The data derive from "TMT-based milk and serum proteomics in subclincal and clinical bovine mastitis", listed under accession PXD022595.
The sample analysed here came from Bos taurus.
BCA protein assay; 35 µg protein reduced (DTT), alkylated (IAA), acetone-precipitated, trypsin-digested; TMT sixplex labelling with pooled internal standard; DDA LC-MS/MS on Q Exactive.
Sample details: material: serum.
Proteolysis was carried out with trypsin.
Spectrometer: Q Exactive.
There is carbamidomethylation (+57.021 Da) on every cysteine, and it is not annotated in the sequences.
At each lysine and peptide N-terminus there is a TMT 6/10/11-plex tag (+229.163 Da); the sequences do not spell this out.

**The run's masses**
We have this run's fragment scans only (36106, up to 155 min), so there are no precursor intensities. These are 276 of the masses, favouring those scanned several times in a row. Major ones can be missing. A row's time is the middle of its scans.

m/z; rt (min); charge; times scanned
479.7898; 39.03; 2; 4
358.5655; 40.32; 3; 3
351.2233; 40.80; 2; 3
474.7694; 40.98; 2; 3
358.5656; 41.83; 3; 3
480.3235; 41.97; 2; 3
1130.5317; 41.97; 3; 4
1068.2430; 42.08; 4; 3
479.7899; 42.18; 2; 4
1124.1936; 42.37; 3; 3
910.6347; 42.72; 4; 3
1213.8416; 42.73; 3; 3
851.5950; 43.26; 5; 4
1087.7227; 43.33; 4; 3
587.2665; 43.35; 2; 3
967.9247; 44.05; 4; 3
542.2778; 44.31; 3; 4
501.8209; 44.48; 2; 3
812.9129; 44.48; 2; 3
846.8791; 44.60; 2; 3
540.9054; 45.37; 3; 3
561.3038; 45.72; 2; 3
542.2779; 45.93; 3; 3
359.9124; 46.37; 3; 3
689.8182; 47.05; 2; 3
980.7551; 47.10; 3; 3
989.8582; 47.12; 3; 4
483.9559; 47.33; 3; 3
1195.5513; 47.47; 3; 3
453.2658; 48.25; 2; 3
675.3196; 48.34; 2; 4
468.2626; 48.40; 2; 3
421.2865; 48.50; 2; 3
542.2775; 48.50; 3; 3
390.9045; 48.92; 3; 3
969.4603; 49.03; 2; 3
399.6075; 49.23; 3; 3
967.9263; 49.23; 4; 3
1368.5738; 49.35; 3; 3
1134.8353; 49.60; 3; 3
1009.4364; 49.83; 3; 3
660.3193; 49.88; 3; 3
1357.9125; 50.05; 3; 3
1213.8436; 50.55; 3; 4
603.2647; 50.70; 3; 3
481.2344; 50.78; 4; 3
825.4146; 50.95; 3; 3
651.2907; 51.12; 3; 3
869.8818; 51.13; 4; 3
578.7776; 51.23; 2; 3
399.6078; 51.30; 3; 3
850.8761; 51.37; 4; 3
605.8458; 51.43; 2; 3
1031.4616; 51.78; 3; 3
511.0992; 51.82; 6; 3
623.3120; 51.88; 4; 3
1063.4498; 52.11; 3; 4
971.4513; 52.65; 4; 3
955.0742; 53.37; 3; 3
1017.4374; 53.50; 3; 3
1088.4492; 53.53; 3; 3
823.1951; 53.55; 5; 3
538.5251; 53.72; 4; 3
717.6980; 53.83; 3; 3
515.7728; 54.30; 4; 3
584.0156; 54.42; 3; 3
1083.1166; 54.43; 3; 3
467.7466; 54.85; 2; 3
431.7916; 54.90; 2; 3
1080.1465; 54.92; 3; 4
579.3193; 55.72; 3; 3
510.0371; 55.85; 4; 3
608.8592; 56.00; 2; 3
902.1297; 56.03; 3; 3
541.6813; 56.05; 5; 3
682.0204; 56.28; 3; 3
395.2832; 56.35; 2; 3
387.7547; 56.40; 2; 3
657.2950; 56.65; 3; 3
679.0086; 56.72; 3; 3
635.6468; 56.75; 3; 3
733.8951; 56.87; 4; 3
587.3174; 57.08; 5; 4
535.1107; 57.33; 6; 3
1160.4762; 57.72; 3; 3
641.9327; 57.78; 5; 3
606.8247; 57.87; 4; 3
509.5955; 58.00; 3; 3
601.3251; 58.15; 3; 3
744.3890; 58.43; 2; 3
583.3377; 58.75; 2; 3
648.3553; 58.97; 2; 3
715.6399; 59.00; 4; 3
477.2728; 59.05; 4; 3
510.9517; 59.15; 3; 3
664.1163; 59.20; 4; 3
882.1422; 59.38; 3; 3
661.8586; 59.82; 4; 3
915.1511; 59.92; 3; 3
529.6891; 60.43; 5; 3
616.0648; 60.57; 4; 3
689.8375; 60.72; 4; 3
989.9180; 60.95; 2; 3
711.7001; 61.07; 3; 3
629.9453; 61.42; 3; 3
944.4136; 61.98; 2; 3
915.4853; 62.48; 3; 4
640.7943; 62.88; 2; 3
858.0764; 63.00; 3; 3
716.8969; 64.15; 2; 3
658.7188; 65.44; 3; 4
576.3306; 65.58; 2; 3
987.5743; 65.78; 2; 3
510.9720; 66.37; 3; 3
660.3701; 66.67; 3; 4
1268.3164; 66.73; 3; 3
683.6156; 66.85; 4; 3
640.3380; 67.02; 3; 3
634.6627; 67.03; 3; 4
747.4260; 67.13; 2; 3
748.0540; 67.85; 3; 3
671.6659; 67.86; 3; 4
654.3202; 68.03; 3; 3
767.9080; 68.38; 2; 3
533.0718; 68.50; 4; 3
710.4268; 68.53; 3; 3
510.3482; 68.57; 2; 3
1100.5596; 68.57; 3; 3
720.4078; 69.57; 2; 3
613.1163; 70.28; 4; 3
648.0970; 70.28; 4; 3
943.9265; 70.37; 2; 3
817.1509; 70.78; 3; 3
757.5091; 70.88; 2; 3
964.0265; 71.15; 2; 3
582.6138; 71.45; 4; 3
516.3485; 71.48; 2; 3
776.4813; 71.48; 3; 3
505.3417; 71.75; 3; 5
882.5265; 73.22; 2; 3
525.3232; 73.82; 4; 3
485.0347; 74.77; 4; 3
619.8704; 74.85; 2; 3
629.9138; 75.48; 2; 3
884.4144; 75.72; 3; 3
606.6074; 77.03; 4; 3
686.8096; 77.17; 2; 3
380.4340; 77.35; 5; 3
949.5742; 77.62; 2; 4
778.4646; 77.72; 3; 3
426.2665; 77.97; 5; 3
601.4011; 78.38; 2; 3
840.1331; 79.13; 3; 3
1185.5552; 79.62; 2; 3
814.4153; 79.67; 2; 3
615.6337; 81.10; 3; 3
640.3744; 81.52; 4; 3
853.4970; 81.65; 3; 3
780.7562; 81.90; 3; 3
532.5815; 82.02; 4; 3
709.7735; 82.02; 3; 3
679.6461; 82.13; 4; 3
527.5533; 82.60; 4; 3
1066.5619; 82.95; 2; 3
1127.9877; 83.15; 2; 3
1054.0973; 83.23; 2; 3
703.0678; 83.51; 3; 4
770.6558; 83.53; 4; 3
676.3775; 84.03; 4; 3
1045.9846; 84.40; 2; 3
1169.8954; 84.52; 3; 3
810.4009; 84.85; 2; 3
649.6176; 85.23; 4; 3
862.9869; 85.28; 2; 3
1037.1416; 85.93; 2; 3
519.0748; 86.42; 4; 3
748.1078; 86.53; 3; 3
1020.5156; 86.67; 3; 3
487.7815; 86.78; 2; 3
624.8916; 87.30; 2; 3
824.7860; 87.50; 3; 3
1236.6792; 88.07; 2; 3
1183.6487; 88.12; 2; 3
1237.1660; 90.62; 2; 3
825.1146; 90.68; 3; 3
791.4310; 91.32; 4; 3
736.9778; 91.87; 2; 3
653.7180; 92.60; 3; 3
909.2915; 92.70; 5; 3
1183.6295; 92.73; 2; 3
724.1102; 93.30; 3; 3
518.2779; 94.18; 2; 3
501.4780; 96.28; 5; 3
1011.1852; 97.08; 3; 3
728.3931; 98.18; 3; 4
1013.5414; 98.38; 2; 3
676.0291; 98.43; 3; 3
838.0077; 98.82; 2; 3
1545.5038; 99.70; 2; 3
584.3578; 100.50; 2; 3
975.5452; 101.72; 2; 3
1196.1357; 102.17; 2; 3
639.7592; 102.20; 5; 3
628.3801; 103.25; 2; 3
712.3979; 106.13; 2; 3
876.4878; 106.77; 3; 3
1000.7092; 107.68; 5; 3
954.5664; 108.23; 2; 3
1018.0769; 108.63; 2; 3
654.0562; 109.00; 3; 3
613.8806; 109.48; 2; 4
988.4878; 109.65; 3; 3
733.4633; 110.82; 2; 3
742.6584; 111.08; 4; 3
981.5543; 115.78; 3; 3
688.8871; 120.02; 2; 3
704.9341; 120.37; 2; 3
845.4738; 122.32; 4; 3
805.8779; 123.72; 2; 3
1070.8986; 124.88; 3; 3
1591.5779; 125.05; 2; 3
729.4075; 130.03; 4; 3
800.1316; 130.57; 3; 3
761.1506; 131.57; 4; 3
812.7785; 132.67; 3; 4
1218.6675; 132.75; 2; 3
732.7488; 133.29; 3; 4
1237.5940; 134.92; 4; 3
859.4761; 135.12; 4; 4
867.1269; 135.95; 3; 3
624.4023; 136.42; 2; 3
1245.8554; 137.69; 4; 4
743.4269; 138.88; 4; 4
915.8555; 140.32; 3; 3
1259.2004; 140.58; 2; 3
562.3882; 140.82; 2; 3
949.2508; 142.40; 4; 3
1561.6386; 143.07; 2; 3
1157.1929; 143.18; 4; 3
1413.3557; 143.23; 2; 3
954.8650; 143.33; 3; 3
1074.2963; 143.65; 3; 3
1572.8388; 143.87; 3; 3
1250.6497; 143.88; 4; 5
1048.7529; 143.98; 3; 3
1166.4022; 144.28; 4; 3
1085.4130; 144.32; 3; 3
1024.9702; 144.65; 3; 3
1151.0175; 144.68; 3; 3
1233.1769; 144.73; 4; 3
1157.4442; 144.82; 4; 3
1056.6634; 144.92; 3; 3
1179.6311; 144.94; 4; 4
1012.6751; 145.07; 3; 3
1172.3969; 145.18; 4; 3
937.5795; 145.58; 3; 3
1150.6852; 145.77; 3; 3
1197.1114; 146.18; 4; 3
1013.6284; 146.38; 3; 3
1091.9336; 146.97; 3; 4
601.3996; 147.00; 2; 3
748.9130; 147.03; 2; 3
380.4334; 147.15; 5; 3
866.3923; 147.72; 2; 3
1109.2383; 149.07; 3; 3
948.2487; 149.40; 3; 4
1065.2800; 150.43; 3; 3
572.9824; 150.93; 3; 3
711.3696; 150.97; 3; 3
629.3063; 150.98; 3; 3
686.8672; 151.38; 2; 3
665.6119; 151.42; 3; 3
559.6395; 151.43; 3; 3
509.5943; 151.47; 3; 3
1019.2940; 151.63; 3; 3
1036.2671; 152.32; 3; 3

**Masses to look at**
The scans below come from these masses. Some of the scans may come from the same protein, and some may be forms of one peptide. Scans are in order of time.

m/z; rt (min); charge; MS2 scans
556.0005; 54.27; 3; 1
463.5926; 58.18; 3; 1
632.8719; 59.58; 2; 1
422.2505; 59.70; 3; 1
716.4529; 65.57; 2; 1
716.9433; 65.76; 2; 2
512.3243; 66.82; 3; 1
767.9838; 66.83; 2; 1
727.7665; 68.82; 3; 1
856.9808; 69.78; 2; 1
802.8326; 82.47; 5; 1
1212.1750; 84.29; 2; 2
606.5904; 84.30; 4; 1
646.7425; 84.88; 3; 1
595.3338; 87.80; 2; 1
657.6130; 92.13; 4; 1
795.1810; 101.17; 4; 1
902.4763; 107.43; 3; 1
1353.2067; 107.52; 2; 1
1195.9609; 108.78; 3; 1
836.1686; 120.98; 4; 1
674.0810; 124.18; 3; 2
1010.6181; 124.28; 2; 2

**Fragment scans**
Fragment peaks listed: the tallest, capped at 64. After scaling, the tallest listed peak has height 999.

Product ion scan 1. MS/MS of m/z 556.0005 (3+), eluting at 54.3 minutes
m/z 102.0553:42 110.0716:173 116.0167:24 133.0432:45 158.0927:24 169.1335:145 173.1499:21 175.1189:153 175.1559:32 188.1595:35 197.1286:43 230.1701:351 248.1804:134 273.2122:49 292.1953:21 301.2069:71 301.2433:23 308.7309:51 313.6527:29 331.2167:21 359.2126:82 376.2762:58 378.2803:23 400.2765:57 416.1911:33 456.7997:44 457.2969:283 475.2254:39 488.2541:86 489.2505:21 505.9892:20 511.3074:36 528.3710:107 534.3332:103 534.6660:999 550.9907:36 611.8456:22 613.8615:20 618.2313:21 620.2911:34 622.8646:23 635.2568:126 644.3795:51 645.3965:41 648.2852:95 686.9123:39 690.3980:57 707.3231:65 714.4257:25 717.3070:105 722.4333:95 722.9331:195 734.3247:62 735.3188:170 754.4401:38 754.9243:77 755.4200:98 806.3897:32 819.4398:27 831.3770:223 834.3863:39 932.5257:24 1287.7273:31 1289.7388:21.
Peak assignments: 102.0553 is imm. E; 230.1701 is intact tag; 376.2762 is y1; 534.6660 is prec-CH4SO+++; 645.3965 is y7++; 690.3980 is y4; 819.4398 is y5; 932.5257 is y6
Top hit: M[Oxidation]KLEGQEK
Match probability: 0.90
Looks chimeric with: EECSVPVCGQDR, 3+, precursor 555.59. Ions: 175.1189 is y1; 475.2254 is y4; 488.2541 is b2; 635.2568 is y5; 648.2852 is b3; 734.3247 is y6; 735.3188 is b4; 831.3770 is y7; 834.3863 is b5

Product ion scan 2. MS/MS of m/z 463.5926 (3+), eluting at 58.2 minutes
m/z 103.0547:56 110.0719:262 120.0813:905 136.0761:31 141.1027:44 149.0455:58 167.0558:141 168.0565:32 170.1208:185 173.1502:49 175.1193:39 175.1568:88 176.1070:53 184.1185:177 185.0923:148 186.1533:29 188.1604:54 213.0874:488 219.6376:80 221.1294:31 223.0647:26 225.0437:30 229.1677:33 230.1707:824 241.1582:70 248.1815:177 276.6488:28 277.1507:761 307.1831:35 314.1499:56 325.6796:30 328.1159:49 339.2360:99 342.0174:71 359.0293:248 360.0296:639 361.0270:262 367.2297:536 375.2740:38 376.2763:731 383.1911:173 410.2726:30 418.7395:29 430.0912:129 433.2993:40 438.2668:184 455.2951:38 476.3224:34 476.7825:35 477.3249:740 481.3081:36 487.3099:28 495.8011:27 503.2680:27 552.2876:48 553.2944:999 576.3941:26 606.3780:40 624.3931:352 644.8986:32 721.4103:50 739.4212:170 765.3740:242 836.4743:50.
Peak assignments: 110.0719 is imm. H; 120.0813 is imm. F; 184.1185 is b1++; 185.0923 is internal DP-CO; 213.0874 is internal DP; 219.6376 is b2++; 230.1707 is intact tag; 277.1507 is b3++; 325.6796 is b4++; 328.1159 is internal DPD; 339.2360 is a1; 367.2297 is b1; 376.2763 is y1; 383.1911 is b5++; 410.2726 is a2; 418.7395 is y5++; 438.2668 is b2; 477.3249 is y2; 553.2944 is b3; 606.3780 is y3-H2O; 624.3931 is y3; 721.4103 is y4-H2O; 739.4212 is y4; 765.3740 is b5; 836.4743 is y5
Top hit: HADPDFTK
Match probability: 0.99

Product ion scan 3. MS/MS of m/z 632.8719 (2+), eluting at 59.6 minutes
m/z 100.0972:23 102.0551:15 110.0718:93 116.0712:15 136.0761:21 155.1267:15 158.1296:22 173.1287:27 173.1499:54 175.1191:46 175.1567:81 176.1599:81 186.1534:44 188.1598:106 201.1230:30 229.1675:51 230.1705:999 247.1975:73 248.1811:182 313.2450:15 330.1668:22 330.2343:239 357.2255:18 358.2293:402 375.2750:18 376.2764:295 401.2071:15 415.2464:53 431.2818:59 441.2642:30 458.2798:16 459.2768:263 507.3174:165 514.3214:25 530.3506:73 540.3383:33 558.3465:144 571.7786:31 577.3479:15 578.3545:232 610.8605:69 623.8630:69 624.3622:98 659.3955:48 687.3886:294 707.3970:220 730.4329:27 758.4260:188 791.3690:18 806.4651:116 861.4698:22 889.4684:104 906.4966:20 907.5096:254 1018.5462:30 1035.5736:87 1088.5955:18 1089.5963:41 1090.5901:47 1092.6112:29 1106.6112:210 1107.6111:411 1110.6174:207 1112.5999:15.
Peak assignments: 102.0551 is imm. E; 173.1287 is internal TV-CO; 201.1230 is internal TV; 230.1705 is intact tag; 330.1668 is internal TVE; 330.2343 is a1; 358.2293 is b1; 376.2764 is y1; 401.2071 is internal TVEA; 431.2818 is a2; 441.2642 is b2-H2O; 459.2768 is b2; 507.3174 is y2; 530.3506 is a3; 540.3383 is b3-H2O; 558.3465 is b3; 578.3545 is y3; 623.8630 is prec-H2O++; 624.3622 is prec-NH3++; 659.3955 is a4; 687.3886 is b4; 707.3970 is y4; 730.4329 is a5; 758.4260 is b5; 806.4651 is y5; 861.4698 is a6; 889.4684 is b6; 907.5096 is y6
Top hit: QTVEAMK
Match probability: 0.99

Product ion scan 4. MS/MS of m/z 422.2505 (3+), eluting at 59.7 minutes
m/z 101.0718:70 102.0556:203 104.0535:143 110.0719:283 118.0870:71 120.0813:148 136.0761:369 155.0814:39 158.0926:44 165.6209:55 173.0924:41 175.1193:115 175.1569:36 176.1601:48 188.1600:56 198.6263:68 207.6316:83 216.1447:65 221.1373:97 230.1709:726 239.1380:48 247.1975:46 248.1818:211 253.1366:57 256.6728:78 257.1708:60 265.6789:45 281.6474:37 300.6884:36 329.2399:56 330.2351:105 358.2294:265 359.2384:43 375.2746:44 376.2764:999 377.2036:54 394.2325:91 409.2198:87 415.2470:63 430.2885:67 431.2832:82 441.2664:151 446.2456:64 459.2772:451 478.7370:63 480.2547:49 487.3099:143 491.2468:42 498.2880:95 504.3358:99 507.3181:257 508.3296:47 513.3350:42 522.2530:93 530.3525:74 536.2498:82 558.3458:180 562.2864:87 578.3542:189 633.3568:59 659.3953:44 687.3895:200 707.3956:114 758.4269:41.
The same neutral mass as scan 3, at another charge and at about the same time. The peaks in common include that scan's b2, b3, b4, b5, y1, y2, y3 and y4.
Peak assignments: 101.0718 is imm. Q; 102.0556 is imm. E; 104.0535 is imm. M; 230.1709 is intact tag; 330.2351 is a1; 358.2294 is b1; 376.2764 is y1; 431.2832 is a2; 441.2664 is b2-H2O; 459.2772 is b2; 507.3181 is y2; 530.3525 is a3; 558.3458 is b3; 578.3542 is y3; 659.3953 is a4; 687.3895 is b4; 707.3956 is y4; 758.4269 is b5
Top hit: QTVEAMK
Match probability: 0.99

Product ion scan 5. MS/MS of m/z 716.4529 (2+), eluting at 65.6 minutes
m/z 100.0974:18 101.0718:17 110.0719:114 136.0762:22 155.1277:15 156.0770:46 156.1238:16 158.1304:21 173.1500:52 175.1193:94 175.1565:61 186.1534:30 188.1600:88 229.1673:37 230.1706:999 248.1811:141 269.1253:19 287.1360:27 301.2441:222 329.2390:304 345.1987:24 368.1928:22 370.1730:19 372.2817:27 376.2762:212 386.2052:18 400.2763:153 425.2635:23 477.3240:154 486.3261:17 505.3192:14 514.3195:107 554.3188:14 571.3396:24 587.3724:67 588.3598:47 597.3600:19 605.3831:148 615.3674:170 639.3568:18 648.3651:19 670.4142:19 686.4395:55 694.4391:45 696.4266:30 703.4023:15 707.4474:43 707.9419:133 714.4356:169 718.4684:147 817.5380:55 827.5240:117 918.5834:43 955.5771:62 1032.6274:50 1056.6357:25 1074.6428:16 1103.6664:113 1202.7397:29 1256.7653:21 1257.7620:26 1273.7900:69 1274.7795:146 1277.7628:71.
Peak assignments: 101.0718 is imm. Q; 230.1706 is intact tag; 269.1253 is internal ANT-H2O; 287.1360 is internal ANT; 301.2441 is a1; 329.2390 is b1; 372.2817 is a2; 376.2762 is y1; 386.2052 is internal ANTV; 400.2763 is b2; 477.3240 is y2; 486.3261 is a3; 514.3195 is b3; 587.3724 is y3-H2O; 588.3598 is y3-NH3; 597.3600 is b4-H2O; 605.3831 is y3; 615.3674 is b4; 686.4395 is a5; 696.4266 is b5-H2O; 707.4474 is prec-H2O++; 707.9419 is prec-NH3++; 714.4356 is b5; 718.4684 is y4; 817.5380 is y5; 827.5240 is b6; 918.5834 is y6; 955.5771 is b7; 1032.6274 is y7; 1056.6357 is b8; 1103.6664 is y8
Top hit: VANTVIQTK
Match probability: 0.99

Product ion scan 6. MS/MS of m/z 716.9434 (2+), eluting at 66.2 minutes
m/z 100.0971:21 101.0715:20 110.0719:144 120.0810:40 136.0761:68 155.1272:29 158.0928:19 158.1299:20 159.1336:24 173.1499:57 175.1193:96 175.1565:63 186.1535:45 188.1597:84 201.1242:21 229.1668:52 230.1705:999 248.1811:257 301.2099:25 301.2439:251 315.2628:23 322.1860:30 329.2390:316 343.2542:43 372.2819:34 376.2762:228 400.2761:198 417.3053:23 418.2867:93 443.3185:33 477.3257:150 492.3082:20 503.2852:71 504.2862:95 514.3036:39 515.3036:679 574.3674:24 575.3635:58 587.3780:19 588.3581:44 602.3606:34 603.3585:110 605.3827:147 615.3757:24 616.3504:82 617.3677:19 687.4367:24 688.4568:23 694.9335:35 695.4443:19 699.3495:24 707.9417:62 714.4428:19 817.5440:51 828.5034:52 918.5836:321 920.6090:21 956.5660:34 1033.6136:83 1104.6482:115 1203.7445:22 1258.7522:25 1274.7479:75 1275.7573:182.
Relative to scan 5, the neutral mass is about 0.98 Da heavier. Shared peaks include that scan's b1, b2, y1, y2, y3 and y6. Shifted by that mass: scan 5's b3 to 515.3036, b4 to 616.3504, b6 to 828.5034, b7 to 956.5660, y7 to 1033.6136.
Peak assignments: 101.0715 is imm. Q; 201.1242 is internal TV; 230.1705 is intact tag; 301.2439 is a1; 329.2390 is b1; 372.2819 is a2; 376.2762 is y1; 400.2761 is b2; 477.3257 is y2; 515.3036 is b3; 587.3780 is y3-H2O; 588.3581 is y3-NH3; 605.3827 is y3; 616.3504 is b4; 707.9417 is prec-H2O++; 828.5034 is b6; 918.5836 is y6; 956.5660 is b7; 1033.6136 is y7; 1104.6482 is y8
Top hit: VAN[Deamidated]TVIQTK
Match probability: 0.99

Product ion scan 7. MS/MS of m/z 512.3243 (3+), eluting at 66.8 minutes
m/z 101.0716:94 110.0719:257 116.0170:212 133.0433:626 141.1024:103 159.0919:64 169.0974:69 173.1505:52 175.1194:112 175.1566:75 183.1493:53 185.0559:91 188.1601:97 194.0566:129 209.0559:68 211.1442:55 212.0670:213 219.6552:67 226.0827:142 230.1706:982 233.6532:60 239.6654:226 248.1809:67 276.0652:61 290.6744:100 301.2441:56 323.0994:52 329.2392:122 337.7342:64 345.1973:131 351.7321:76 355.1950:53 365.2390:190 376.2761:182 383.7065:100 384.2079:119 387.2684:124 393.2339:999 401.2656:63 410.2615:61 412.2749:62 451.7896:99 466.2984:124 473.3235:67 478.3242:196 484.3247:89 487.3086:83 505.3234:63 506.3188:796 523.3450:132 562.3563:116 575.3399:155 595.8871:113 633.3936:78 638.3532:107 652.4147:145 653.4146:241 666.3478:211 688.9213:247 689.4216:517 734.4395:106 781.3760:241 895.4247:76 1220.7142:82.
Peak assignments: 159.0919 is imm. W; 230.1706 is intact tag; 345.1973 is b1; 351.7321 is b2++; 376.2761 is y1; 401.2656 is b3++; 451.7896 is b4++; 487.3086 is b5++; 506.3188 is prec-H2O+++; 562.3563 is y2; 595.8871 is y6++; 633.3936 is y3; 734.4395 is y4
Top hit: DKVTAWK
Match probability: 0.99

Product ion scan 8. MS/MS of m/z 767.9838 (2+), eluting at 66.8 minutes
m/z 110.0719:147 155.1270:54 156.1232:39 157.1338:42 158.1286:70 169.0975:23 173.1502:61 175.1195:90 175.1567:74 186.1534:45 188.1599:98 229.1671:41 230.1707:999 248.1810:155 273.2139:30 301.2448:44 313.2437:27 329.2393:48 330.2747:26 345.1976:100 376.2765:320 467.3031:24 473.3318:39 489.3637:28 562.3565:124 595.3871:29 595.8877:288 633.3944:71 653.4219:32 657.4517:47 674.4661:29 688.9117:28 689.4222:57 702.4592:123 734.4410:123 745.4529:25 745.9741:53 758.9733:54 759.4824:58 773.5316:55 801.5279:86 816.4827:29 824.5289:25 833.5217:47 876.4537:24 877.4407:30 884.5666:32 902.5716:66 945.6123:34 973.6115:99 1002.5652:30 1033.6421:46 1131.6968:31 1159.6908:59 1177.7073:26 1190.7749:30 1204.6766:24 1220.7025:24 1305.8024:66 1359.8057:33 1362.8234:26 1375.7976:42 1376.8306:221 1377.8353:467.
Same neutral mass as scan 7, at another charge and at about the same time. The peaks in common include scan 7's b1, y1, y2, y3, y4 and y6++.
Peak assignments: 230.1707 is intact tag; 345.1976 is b1; 376.2765 is y1; 562.3565 is y2; 595.8877 is y6++; 633.3944 is y3; 674.4661 is a2; 702.4592 is b2; 734.4410 is y4; 758.9733 is prec-H2O++; 773.5316 is a3; 801.5279 is b3; 816.4827 is y5-NH3; 884.5666 is b4-H2O; 902.5716 is b4; 945.6123 is a5; 973.6115 is b5; 1131.6968 is a6; 1159.6908 is b6; 1190.7749 is y6
Top hit: DKVTAWK
Match probability: 0.99

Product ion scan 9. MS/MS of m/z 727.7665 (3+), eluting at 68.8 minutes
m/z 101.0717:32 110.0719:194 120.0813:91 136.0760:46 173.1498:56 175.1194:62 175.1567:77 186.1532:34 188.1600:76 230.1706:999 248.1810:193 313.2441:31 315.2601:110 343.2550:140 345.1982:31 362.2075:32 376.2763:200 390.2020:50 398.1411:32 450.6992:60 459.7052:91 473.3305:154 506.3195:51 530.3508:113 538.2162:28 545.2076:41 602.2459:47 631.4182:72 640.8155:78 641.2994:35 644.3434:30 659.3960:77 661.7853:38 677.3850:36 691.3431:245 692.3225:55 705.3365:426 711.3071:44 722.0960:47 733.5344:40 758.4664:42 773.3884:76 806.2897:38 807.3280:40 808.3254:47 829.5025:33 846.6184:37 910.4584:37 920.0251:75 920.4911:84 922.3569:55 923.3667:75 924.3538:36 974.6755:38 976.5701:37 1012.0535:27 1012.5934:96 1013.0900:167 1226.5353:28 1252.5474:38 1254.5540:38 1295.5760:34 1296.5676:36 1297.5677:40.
Peak assignments: 101.0717 is imm. Q; 136.0760 is imm. Y; 230.1706 is intact tag; 315.2601 is a1; 343.2550 is b1; 376.2763 is y1; 506.3195 is b2; 631.4182 is y7++; 677.3850 is b4; 722.0960 is prec-NH3+++; 733.5344 is y2; 846.6184 is y3; 920.0251 is y12++; 974.6755 is y4
Top hit: IYGNQDTSVQLKK
Match probability: 0.99

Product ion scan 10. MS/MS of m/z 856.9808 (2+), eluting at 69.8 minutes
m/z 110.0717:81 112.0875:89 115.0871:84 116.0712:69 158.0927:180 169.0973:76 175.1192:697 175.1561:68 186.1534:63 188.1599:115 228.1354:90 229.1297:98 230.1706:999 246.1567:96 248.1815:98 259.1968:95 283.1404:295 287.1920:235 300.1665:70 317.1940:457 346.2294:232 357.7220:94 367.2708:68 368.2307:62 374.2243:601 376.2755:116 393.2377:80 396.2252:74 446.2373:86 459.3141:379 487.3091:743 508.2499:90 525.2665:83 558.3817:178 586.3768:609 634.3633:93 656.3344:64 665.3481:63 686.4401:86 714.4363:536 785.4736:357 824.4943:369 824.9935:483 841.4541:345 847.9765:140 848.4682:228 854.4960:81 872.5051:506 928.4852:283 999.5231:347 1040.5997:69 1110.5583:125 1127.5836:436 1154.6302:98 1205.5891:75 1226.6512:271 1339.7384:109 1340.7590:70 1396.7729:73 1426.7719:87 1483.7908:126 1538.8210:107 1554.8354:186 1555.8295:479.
Peak assignments: 112.0875 is imm. R-NH3; 158.0927 is y1-NH3; 169.0973 is internal PA; 175.1192 is y1; 228.1354 is internal VQ; 229.1297 is y2-NH3; 230.1706 is intact tag; 246.1567 is y2; 259.1968 is a1; 283.1404 is internal PAN; 287.1920 is b1; 300.1665 is y3-NH3; 317.1940 is y3; 346.2294 is a2; 374.2243 is b2; 396.2252 is internal PANL; 446.2373 is y4; 459.3141 is a3; 487.3091 is b3; 525.2665 is internal PANLE; 558.3817 is a4; 586.3768 is b4; 656.3344 is y6-NH3; 686.4401 is a5; 714.4363 is b5; 785.4736 is b6; 841.4541 is y8; 847.9765 is prec-H2O++; 848.4682 is prec-NH3++; 854.4960 is b7-H2O; 872.5051 is b7; 928.4852 is y9; 999.5231 is y10; 1040.5997 is b9; 1110.5583 is y11-NH3; 1127.5836 is y11; 1154.6302 is b10; 1226.6512 is y12; 1339.7384 is y13; 1396.7729 is b12; 1426.7719 is y14
Top hit: GSLVQASPANLEAAR
Match probability: 0.99

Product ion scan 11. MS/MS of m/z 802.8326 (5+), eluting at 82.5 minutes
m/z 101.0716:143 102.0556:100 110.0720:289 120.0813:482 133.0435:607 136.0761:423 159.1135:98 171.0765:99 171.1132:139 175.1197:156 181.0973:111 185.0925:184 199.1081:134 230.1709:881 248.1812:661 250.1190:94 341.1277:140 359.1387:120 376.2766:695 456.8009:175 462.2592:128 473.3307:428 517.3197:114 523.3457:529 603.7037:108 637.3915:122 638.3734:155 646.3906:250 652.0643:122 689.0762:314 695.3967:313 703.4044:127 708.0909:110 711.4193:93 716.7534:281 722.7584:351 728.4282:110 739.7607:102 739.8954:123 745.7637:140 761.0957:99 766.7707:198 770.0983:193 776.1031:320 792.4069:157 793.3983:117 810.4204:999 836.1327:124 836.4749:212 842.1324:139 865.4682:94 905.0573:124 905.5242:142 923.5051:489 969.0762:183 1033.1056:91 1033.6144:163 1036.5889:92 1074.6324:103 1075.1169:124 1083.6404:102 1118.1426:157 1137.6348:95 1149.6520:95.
Peak assignments: 101.0716 is imm. Q; 110.0720 is imm. H; 120.0813 is imm. F; 133.0435 is imm. C(cam); 171.1132 is internal PT-CO; 181.0973 is internal PT-H2O; 199.1081 is internal PT; 230.1709 is intact tag; 341.1277 is internal TCP-H2O; 359.1387 is internal TCP; 376.2766 is y1; 462.2592 is y6++; 523.3457 is y2; 603.7037 is b12+++; 638.3734 is y3; 646.3906 is b13+++; 689.0762 is b14+++; 695.3967 is y4; 722.7584 is b15+++; 776.1031 is b16+++; 792.4069 is y5-H2O; 793.3983 is y5-NH3; 810.4204 is y5; 842.1324 is b18+++; 905.0573 is b12++; 923.5051 is y6; 969.0762 is b13++; 1033.1056 is b14++; 1033.6144 is b14++ isotope; 1036.5889 is y7; 1074.6324 is b15-H2O++; 1075.1169 is b15-NH3++; 1083.6404 is b15++; 1137.6348 is y8
Top hit: KGHVLFRPTVSQQQTCPTCSTTLLN[Deamidated]GDFK with an M+1 precursor
Match probability: 0.90

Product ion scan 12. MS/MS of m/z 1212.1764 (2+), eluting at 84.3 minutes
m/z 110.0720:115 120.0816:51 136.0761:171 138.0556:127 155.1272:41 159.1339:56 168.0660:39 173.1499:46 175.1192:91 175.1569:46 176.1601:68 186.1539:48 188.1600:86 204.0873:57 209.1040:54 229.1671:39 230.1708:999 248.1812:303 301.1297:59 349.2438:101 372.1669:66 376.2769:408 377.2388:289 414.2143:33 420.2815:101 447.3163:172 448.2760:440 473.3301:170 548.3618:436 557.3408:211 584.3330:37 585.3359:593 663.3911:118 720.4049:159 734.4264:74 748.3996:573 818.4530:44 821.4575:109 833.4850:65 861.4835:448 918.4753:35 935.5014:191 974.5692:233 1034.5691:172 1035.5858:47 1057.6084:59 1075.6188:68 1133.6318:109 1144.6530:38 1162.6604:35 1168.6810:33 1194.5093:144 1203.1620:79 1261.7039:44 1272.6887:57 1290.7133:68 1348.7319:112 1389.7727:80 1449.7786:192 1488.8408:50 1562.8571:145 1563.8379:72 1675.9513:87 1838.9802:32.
Peak assignments: 110.0720 is imm. H; 120.0816 is imm. F; 136.0761 is imm. Y; 209.1040 is internal AH; 230.1708 is intact tag; 301.1297 is internal HY; 349.2438 is a1; 372.1669 is internal AHY; 376.2769 is y1; 377.2388 is b1; 414.2143 is internal HYI; 420.2815 is a2; 447.3163 is y2; 448.2760 is b2; 548.3618 is y3; 557.3408 is a3; 585.3359 is b3; 663.3911 is y4; 720.4049 is a4; 734.4264 is y5; 748.3996 is b4; 821.4575 is y6; 833.4850 is a5; 861.4835 is b5; 918.4753 is y7-NH3; 935.5014 is y7; 974.5692 is b6; 1034.5691 is y8; 1057.6084 is b7-H2O; 1075.6188 is b7; 1133.6318 is y9; 1162.6604 is b8; 1203.1620 is prec-H2O++; 1261.7039 is y10; 1272.6887 is b9-H2O; 1290.7133 is b9; 1348.7319 is y11; 1389.7727 is b10; 1449.7786 is y12; 1488.8408 is b11; 1562.8571 is y13; 1675.9513 is y14
Top hit: FAHYIITSQVVNSADTAK
Match probability: 0.99

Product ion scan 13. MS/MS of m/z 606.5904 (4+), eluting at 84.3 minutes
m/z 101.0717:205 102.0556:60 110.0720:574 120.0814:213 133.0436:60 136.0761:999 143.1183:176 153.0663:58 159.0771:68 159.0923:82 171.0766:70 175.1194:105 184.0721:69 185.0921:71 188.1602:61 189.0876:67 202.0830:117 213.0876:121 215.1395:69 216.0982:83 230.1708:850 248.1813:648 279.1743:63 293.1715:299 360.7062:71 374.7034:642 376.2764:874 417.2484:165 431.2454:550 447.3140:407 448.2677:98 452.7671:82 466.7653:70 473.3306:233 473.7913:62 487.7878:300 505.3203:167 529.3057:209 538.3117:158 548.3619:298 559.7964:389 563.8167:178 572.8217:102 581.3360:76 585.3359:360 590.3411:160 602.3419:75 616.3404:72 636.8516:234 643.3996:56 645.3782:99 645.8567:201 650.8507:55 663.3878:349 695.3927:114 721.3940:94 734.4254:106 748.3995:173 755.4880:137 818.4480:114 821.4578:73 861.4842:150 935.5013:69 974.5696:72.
The same neutral mass as scan 12, in a different charge state and at about the same time. Recurring here: that scan's b6, y1, y2, y3, y4, y5, y6 and y7.
Peak assignments: 101.0717 is imm. Q; 110.0720 is imm. H; 120.0814 is imm. F; 136.0761 is imm. Y; 159.0771 is internal SA; 171.0766 is internal TS-H2O; 184.0721 is internal NS-H2O; 189.0876 is internal TS; 202.0830 is internal NS; 215.1395 is internal IT; 216.0982 is internal SQ; 230.1708 is intact tag; 293.1715 is b3++; 374.7034 is b4++; 376.2764 is y1; 431.2454 is b5++; 447.3140 is y2; 487.7878 is b6++; 529.3057 is b7-H2O++; 538.3117 is b7++; 548.3619 is y3; 572.8217 is b8-H2O++; 585.3359 is b3; 636.8516 is b9-H2O++; 645.3782 is y4-H2O; 645.8567 is b9++; 663.3878 is y4; 695.3927 is b10++; 734.4254 is y5; 748.3995 is b4; 821.4578 is y6; 861.4842 is b5; 935.5013 is y7; 974.5696 is b6
Top hit: FAHYIITSQVVNSADTAK
Match probability: 0.99

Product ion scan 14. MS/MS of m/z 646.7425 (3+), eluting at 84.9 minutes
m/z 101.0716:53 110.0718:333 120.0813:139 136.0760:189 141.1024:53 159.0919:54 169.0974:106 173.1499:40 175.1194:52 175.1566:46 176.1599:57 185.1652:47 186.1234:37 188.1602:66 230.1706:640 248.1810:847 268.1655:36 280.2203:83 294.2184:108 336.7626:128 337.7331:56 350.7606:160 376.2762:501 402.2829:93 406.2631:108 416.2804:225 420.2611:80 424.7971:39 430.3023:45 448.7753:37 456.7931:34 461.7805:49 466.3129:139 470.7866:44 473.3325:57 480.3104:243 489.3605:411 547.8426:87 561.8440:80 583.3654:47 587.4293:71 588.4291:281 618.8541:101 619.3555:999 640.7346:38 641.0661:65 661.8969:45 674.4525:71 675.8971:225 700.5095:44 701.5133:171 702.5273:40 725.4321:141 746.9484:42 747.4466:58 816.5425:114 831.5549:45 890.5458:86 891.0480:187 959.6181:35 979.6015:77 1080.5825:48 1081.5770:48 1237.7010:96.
Peak assignments: 101.0716 is imm. Q; 136.0760 is imm. Y; 230.1706 is intact tag; 294.2184 is b1++; 350.7606 is b2++; 376.2762 is y1; 416.2804 is b3++; 480.3104 is b4++; 489.3605 is y2; 561.8440 is b5++; 587.4293 is b1; 588.4291 is y3; 619.3555 is b6++; 640.7346 is prec-H2O+++; 641.0661 is prec-NH3+++; 675.8971 is b7++; 700.5095 is b2; 701.5133 is y4; 725.4321 is b8++; 816.5425 is y5; 831.5549 is b3; 959.6181 is b4; 979.6015 is y6; 1237.7010 is b6
Top hit: KLMQYDIVIK
Match probability: 0.99

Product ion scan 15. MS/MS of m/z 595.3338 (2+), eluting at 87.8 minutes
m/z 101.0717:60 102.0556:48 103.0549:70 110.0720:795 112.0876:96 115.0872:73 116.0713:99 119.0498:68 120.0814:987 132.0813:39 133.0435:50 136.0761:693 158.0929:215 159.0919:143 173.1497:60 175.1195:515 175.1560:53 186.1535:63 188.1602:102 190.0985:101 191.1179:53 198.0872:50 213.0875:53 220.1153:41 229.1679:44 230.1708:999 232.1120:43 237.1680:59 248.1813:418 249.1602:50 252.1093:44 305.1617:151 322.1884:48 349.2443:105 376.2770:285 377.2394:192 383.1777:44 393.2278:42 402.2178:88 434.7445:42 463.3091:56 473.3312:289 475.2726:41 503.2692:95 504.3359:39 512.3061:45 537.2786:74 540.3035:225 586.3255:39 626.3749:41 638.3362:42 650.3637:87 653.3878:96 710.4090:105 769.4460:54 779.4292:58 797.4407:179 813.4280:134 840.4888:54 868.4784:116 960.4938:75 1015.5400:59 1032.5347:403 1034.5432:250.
Peak assignments: 101.0717 is imm. Q; 112.0876 is imm. R-NH3; 120.0814 is imm. F; 136.0761 is imm. Y; 158.0929 is y1-NH3; 175.1195 is y1; 230.1708 is intact tag; 305.1617 is y2-NH3; 322.1884 is y2; 349.2443 is a1; 377.2394 is b1; 537.2786 is y4; 586.3255 is prec-H2O++; 653.3878 is b3; 813.4280 is y6; 840.4888 is a5; 868.4784 is b5; 1015.5400 is b6
Top hit: FLYSQFR
Match probability: 0.55
Also possible: FYLSQFR, probability 0.15
The peaks leave doubt about the order of one residue pair.

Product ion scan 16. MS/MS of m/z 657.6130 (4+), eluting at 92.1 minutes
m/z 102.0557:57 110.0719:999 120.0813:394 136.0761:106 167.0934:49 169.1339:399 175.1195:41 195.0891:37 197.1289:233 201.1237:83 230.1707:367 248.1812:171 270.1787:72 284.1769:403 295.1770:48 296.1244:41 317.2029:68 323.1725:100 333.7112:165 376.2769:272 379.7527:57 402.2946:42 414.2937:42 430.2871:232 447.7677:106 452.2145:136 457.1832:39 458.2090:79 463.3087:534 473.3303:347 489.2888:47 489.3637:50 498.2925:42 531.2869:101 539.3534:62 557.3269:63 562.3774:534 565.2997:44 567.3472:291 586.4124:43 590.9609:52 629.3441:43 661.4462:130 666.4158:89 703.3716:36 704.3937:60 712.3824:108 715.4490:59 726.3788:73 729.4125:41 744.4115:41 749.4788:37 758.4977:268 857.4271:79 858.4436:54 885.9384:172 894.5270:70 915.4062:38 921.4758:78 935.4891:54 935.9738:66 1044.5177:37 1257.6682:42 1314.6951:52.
Peak assignments: 110.0719 is imm. H; 120.0813 is imm. F; 167.0934 is internal GH-CO; 169.1339 is internal VP-CO; 195.0891 is internal GH; 197.1289 is internal VP; 230.1707 is intact tag; 284.1769 is b3++; 317.2029 is b1; 333.7112 is b4++; 376.2769 is y1; 379.7527 is y5++; 402.2946 is a2; 430.2871 is b2; 447.7677 is b6++; 457.1832 is internal FDGH; 463.3087 is y2; 489.2888 is b7-H2O++; 498.2925 is b7++; 539.3534 is a3; 562.3774 is y3; 567.3472 is b3; 590.9609 is b14+++; 629.3441 is b9++; 661.4462 is y4; 666.4158 is b4; 726.3788 is b11++; 758.4977 is y5; 857.4271 is b13++; 885.9384 is b14++; 894.5270 is b6; 1257.6682 is b9; 1314.6951 is b10
Top hit: SLHVLDTFDGHFDGVPVVSK
Match probability: 0.99

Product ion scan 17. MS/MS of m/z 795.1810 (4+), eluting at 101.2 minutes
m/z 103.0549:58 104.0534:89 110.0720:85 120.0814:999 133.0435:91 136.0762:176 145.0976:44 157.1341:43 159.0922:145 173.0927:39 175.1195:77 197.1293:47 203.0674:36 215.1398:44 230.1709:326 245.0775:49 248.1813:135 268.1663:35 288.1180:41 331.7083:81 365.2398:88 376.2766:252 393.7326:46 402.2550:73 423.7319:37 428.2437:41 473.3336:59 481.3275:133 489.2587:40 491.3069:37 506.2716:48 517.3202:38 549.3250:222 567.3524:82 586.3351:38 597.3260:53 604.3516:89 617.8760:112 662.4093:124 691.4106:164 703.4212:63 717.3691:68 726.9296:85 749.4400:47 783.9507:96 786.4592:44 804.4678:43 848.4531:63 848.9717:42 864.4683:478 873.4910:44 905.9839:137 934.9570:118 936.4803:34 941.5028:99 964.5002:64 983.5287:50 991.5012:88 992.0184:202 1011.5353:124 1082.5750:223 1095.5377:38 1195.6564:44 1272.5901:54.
Peak assignments: 120.0814 is imm. F; 145.0976 is internal TA-CO; 173.0927 is internal TA; 197.1293 is internal IT-H2O; 203.0674 is internal SD; 215.1398 is internal IT; 230.1709 is intact tag; 245.0775 is internal DE; 288.1180 is internal TAD; 376.2766 is y1; 402.2550 is b2; 481.3275 is y4++; 491.3069 is y2; 549.3250 is b3; 567.3524 is y6++; 617.8760 is y7++; 662.4093 is b4; 691.4106 is y8++; 726.9296 is y9++; 749.4400 is b5; 783.9507 is y10++; 864.4683 is b6; 905.9839 is y12++; 941.5028 is y13++; 1011.5353 is b7; 1082.5750 is b8; 1195.6564 is b9
Top hit: TAFISDFAITADENAFTGDIKDK
Match probability: 0.99

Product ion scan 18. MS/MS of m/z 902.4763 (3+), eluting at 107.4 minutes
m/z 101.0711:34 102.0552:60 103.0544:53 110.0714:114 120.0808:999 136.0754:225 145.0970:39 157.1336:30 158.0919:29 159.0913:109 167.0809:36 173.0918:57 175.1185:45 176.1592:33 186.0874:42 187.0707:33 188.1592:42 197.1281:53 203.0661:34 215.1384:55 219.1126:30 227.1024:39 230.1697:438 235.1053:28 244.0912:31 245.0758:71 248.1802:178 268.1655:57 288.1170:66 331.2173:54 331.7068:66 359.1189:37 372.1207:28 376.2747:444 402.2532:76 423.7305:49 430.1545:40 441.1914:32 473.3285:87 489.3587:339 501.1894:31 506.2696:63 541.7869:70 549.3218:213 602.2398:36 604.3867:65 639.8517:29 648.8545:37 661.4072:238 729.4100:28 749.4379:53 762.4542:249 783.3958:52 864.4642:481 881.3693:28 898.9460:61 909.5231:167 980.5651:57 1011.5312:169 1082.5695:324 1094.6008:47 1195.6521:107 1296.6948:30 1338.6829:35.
Against scan 17, this peptide measures about 472.29 Da lighter. Shared peaks include scan 17's b2, b3, b5, b6, b7, b8, b9 and y1.
Peak assignments: 102.0552 is imm. E; 120.0808 is imm. F; 145.0970 is internal TA-CO; 158.0919 is internal NA-CO; 173.0918 is internal TA; 186.0874 is internal NA; 187.0707 is internal AD; 197.1281 is internal IT-H2O; 203.0661 is internal SD; 215.1384 is internal IT; 219.1126 is internal AF; 230.1697 is intact tag; 244.0912 is internal EN; 245.0758 is internal DE; 288.1170 is internal TAD; 331.2173 is b1; 359.1189 is internal DEN; 376.2747 is y1; 402.2532 is b2; 430.1545 is internal ADEN; 489.3587 is y2; 549.3218 is b3; 604.3867 is y3; 661.4072 is y4; 749.4379 is b5; 762.4542 is y5; 864.4642 is b6; 909.5231 is y6; 980.5651 is y7; 1011.5312 is b7; 1082.5695 is b8; 1094.6008 is y8; 1195.6521 is b9; 1296.6948 is b10; 1338.6829 is y10
Top hit: TAFISDFAITADENAFTGDIK
Match probability: 0.99

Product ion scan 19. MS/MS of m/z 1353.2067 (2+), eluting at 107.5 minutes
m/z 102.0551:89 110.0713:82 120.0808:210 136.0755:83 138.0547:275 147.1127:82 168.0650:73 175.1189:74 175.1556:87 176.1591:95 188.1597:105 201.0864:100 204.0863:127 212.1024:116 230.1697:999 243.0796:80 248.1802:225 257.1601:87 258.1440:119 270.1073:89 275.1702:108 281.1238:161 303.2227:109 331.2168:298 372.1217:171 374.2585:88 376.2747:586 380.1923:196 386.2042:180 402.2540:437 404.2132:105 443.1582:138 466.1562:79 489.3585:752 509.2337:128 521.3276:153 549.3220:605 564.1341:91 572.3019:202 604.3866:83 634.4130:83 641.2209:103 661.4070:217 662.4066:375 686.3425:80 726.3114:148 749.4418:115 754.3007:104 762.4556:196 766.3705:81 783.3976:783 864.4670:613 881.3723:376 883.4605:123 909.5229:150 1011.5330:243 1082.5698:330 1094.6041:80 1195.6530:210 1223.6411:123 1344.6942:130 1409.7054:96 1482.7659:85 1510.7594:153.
The same neutral mass as scan 18, at another charge and at about the same time. Shared peaks include that scan's b9, y1, y2, y3, y4, y5, y6 and y8.
Peak assignments: 102.0551 is imm. E; 120.0808 is imm. F; 230.1697 is intact tag; 303.2227 is a1; 331.2168 is b1; 374.2585 is a2; 376.2747 is y1; 402.2540 is b2; 489.3585 is y2; 521.3276 is a3; 549.3220 is b3; 604.3866 is y3; 634.4130 is a4; 661.4070 is y4; 662.4066 is b4; 749.4418 is b5; 762.4556 is y5; 864.4670 is b6; 909.5229 is y6; 1011.5330 is b7; 1082.5698 is b8; 1094.6041 is y8; 1195.6530 is b9; 1223.6411 is y9; 1344.6942 is prec-NH3++; 1409.7054 is y11; 1482.7659 is b12; 1510.7594 is y12
Top hit: TAFISDFAITADENAFTGDIK
Match probability: 0.99

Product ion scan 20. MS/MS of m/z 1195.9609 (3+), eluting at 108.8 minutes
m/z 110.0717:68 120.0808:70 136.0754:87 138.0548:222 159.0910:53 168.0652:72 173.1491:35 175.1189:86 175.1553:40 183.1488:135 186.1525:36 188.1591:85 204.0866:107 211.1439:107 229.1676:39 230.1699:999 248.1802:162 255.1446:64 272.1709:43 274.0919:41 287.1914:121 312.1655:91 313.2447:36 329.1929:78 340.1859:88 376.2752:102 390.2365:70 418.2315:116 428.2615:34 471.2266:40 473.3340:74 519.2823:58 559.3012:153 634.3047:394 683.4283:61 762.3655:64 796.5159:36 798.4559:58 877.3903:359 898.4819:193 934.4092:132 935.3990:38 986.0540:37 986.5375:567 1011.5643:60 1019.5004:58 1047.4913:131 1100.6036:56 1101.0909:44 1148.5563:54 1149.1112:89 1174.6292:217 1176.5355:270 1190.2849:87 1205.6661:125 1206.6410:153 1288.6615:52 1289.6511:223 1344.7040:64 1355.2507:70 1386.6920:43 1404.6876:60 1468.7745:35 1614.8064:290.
Peak assignments: 136.0754 is imm. Y; 175.1189 is y1; 183.1488 is internal PI-CO; 211.1439 is internal PI; 230.1699 is intact tag; 255.1446 is y2-NH3; 272.1709 is y2; 287.1914 is b1; 312.1655 is y3-NH3; 329.1929 is y3; 340.1859 is internal LEP; 390.2365 is a2; 418.2315 is b2; 428.2615 is y4; 471.2266 is internal PLEM; 519.2823 is b3; 559.3012 is y5; 634.3047 is b4; 683.4283 is internal IDKP; 762.3655 is b5; 796.5159 is internal PIIDK; 877.3903 is b6; 898.4819 is y8; 934.4092 is b7; 986.5375 is b14++; 1011.5643 is y9; 1019.5004 is a8; 1047.4913 is b8; 1100.6036 is y17++; 1149.1112 is b17++; 1174.6292 is y10; 1176.5355 is b9; 1190.2849 is prec-NH3+++; 1205.6661 is y19++; 1206.6410 is b18++; 1289.6511 is y11; 1344.7040 is b20++; 1355.2507 is y22++; 1386.6920 is b11; 1404.6876 is y12; 1614.8064 is b13
Top hit: GMTDQDGLEPIIDKPLDDYLPLEMVGPR
Match probability: 0.99

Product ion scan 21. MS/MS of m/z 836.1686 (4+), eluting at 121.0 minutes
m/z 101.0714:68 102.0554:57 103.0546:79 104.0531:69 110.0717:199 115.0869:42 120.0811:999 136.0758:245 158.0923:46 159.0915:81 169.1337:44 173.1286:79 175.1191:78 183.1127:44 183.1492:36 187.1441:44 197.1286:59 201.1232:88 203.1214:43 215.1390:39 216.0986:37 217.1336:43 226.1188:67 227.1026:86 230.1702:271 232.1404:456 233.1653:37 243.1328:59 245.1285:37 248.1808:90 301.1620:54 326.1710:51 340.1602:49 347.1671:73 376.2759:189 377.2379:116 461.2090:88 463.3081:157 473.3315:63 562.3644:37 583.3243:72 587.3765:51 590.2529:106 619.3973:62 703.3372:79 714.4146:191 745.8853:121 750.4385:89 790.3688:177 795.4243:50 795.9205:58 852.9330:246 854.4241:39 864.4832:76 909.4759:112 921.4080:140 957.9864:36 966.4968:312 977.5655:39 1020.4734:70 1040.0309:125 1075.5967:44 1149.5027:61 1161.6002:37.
Peak assignments: 102.0554 is imm. E; 104.0531 is imm. M; 110.0717 is imm. H; 120.0811 is imm. F; 136.0758 is imm. Y; 158.0923 is y1-NH3; 173.1286 is internal SL-CO; 175.1191 is y1; 183.1127 is internal SL-H2O; 201.1232 is internal SL; 215.1390 is internal LE-CO; 230.1702 is intact tag; 232.1404 is y2; 243.1328 is internal LE; 347.1671 is y3; 377.2379 is b1; 461.2090 is y4; 587.3765 is b3; 590.2529 is y5; 703.3372 is y6; 745.8853 is b11++; 750.4385 is b4; 790.3688 is y7; 795.4243 is b12++; 795.9205 is b12++ isotope; 852.9330 is b13++; 864.4832 is b5; 909.4759 is b14++; 921.4080 is y8; 957.9864 is b15-NH3++; 966.4968 is b15++; 977.5655 is b6; 1020.4734 is y9; 1040.0309 is b16++
Top hit: FPLYNLGFGHDVDLNFLEVMSLENN[Deamidated]GR with an M+1 precursor
Match probability: 0.90

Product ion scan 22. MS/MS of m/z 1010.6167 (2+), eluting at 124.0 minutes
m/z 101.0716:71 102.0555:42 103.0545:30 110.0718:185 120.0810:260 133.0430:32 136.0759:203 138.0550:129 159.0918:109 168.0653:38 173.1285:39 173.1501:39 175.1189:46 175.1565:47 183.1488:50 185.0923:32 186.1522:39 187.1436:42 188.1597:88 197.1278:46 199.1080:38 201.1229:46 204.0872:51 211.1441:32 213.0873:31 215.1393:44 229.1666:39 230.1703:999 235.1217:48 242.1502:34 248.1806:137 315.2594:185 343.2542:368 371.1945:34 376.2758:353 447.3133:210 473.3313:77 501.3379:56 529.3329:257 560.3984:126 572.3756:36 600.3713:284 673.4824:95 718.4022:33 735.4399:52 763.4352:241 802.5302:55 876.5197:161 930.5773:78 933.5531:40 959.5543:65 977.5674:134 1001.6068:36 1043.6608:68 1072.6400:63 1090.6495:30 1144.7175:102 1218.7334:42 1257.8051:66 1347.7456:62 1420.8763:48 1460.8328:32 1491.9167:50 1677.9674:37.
Peak assignments: 101.0716 is imm. Q; 102.0555 is imm. E; 136.0759 is imm. Y; 159.0918 is imm. W; 187.1436 is internal LT-CO; 197.1278 is internal LT-H2O; 215.1393 is internal LT; 230.1703 is intact tag; 242.1502 is internal IQ; 315.2594 is a1; 343.2542 is b1; 371.1945 is internal IQE; 376.2758 is y1; 447.3133 is y2; 501.3379 is a2; 529.3329 is b2; 560.3984 is y3; 572.3756 is a3; 600.3713 is b3; 673.4824 is y4; 735.4399 is a4; 763.4352 is b4; 802.5302 is y5; 876.5197 is b5; 930.5773 is y6; 959.5543 is b6-H2O; 977.5674 is b6; 1001.6068 is prec-H2O++; 1043.6608 is y7; 1072.6400 is b7-H2O; 1090.6495 is b7; 1144.7175 is y8; 1257.8051 is y9; 1347.7456 is b9; 1420.8763 is y10; 1460.8328 is b10; 1491.9167 is y11; 1677.9674 is y12
Top hit: LWAYLTIQELLAK
Match probability: 0.99

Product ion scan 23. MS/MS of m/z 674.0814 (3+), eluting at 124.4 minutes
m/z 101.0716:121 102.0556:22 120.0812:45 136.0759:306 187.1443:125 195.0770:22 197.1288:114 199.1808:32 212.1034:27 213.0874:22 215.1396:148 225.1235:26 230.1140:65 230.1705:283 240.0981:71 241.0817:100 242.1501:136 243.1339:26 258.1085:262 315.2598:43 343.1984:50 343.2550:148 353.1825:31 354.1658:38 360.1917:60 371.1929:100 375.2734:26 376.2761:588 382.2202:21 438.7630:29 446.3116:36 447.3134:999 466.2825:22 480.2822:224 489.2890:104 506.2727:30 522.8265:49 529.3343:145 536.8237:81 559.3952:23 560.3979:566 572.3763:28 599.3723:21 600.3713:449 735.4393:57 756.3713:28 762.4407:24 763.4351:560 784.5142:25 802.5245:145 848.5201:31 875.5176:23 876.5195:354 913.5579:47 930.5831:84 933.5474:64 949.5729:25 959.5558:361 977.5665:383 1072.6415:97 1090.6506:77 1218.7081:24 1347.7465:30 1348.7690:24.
The same neutral mass as scan 22, in a different charge state and at about the same time. Recurring here: that scan's b6, b7, b9, y1, y2, y3, y5 and y6.
Peak assignments: 101.0716 is imm. Q; 102.0556 is imm. E; 136.0759 is imm. Y; 187.1443 is internal LT-CO; 197.1288 is internal LT-H2O; 215.1396 is internal LT; 225.1235 is internal EL-H2O; 230.1140 is internal QE-CO; 230.1705 is intact tag; 240.0981 is internal QE-H2O; 242.1501 is internal IQ; 243.1339 is internal EL; 258.1085 is internal QE; 315.2598 is a1; 343.1984 is internal TIQ; 343.2550 is b1; 353.1825 is internal IQE-H2O; 371.1929 is internal IQE; 376.2761 is y1; 447.3134 is y2; 529.3343 is b2; 560.3979 is y3; 572.3763 is a3; 600.3713 is b3; 735.4393 is a4; 763.4351 is b4; 784.5142 is y5-H2O; 802.5245 is y5; 848.5201 is a5; 876.5195 is b5; 913.5579 is y6-NH3; 930.5831 is y6; 949.5729 is a6; 959.5558 is b6-H2O; 977.5665 is b6; 1072.6415 is b7-H2O; 1090.6506 is b7; 1218.7081 is b8; 1347.7465 is b9
Top hit: LWAYLTIQELLAK
Match probability: 0.99

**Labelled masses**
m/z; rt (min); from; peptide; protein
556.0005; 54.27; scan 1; M[Oxidation]KLEGQEK; ITIH1
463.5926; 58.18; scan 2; HADPDFTK; ITIH2
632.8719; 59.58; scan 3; QTVEAMK; ITIH2
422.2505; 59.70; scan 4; QTVEAMK; ITIH2
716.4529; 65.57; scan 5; VANTVIQTK; ITIH2
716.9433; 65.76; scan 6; VAN[Deamidated]TVIQTK; ITIH2
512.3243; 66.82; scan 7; DKVTAWK; ITIH1
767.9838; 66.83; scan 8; DKVTAWK; ITIH1
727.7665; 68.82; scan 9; IYGNQDTSVQLKK; ITIH2
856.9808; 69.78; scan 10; GSLVQASPANLEAAR; ITIH1
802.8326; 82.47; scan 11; KGHVLFRPTVSQQQTCPTCSTTLLN[Deamidated]GDFK with an M+1 precursor; ITIH1
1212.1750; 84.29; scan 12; FAHYIITSQVVNSADTAK; ITIH1
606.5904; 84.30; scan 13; FAHYIITSQVVNSADTAK; ITIH1
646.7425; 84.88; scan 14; KLMQYDIVIK; ITIH1
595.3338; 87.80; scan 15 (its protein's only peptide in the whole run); FLYSQFR (uncertain); ATP8A1, if the peptide is right (rests on one peptide)
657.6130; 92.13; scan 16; SLHVLDTFDGHFDGVPVVSK; ITIH2
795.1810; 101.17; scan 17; TAFISDFAITADENAFTGDIKDK; ITIH1
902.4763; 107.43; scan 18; TAFISDFAITADENAFTGDIK; ITIH1
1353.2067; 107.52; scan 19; TAFISDFAITADENAFTGDIK; ITIH1
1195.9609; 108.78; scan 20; GMTDQDGLEPIIDKPLDDYLPLEMVGPR; ITIH1
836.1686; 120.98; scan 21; FPLYNLGFGHDVDLNFLEVMSLENN[Deamidated]GR with an M+1 precursor; ITIH1
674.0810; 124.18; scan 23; LWAYLTIQELLAK; ITIH1
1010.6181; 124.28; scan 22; LWAYLTIQELLAK; ITIH1

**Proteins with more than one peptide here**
- Scans 1, 7, 8, 10, 11, 12, 13, 14, 17, 18, 19, 20, 21, 22 and 23: 11 peptides of Inter-alpha-trypsin inhibitor heavy chain H1 (ITIH1, Q0VCM5). These scans cover residues 61-78, 89-116, 166-175, 224-252, 337-351, 423-449, 560-572, 574-581 and 608-635 of its 906 residues.
- Scans 2, 3, 4, 5, 6, 9 and 16: 5 peptides of Inter-alpha-trypsin inhibitor heavy chain 2 (ITIH2, A0AAA9RW75). These scans cover residues 158-166, 296-315, 401-407, 549-561 and 647-654 of its 1019 residues.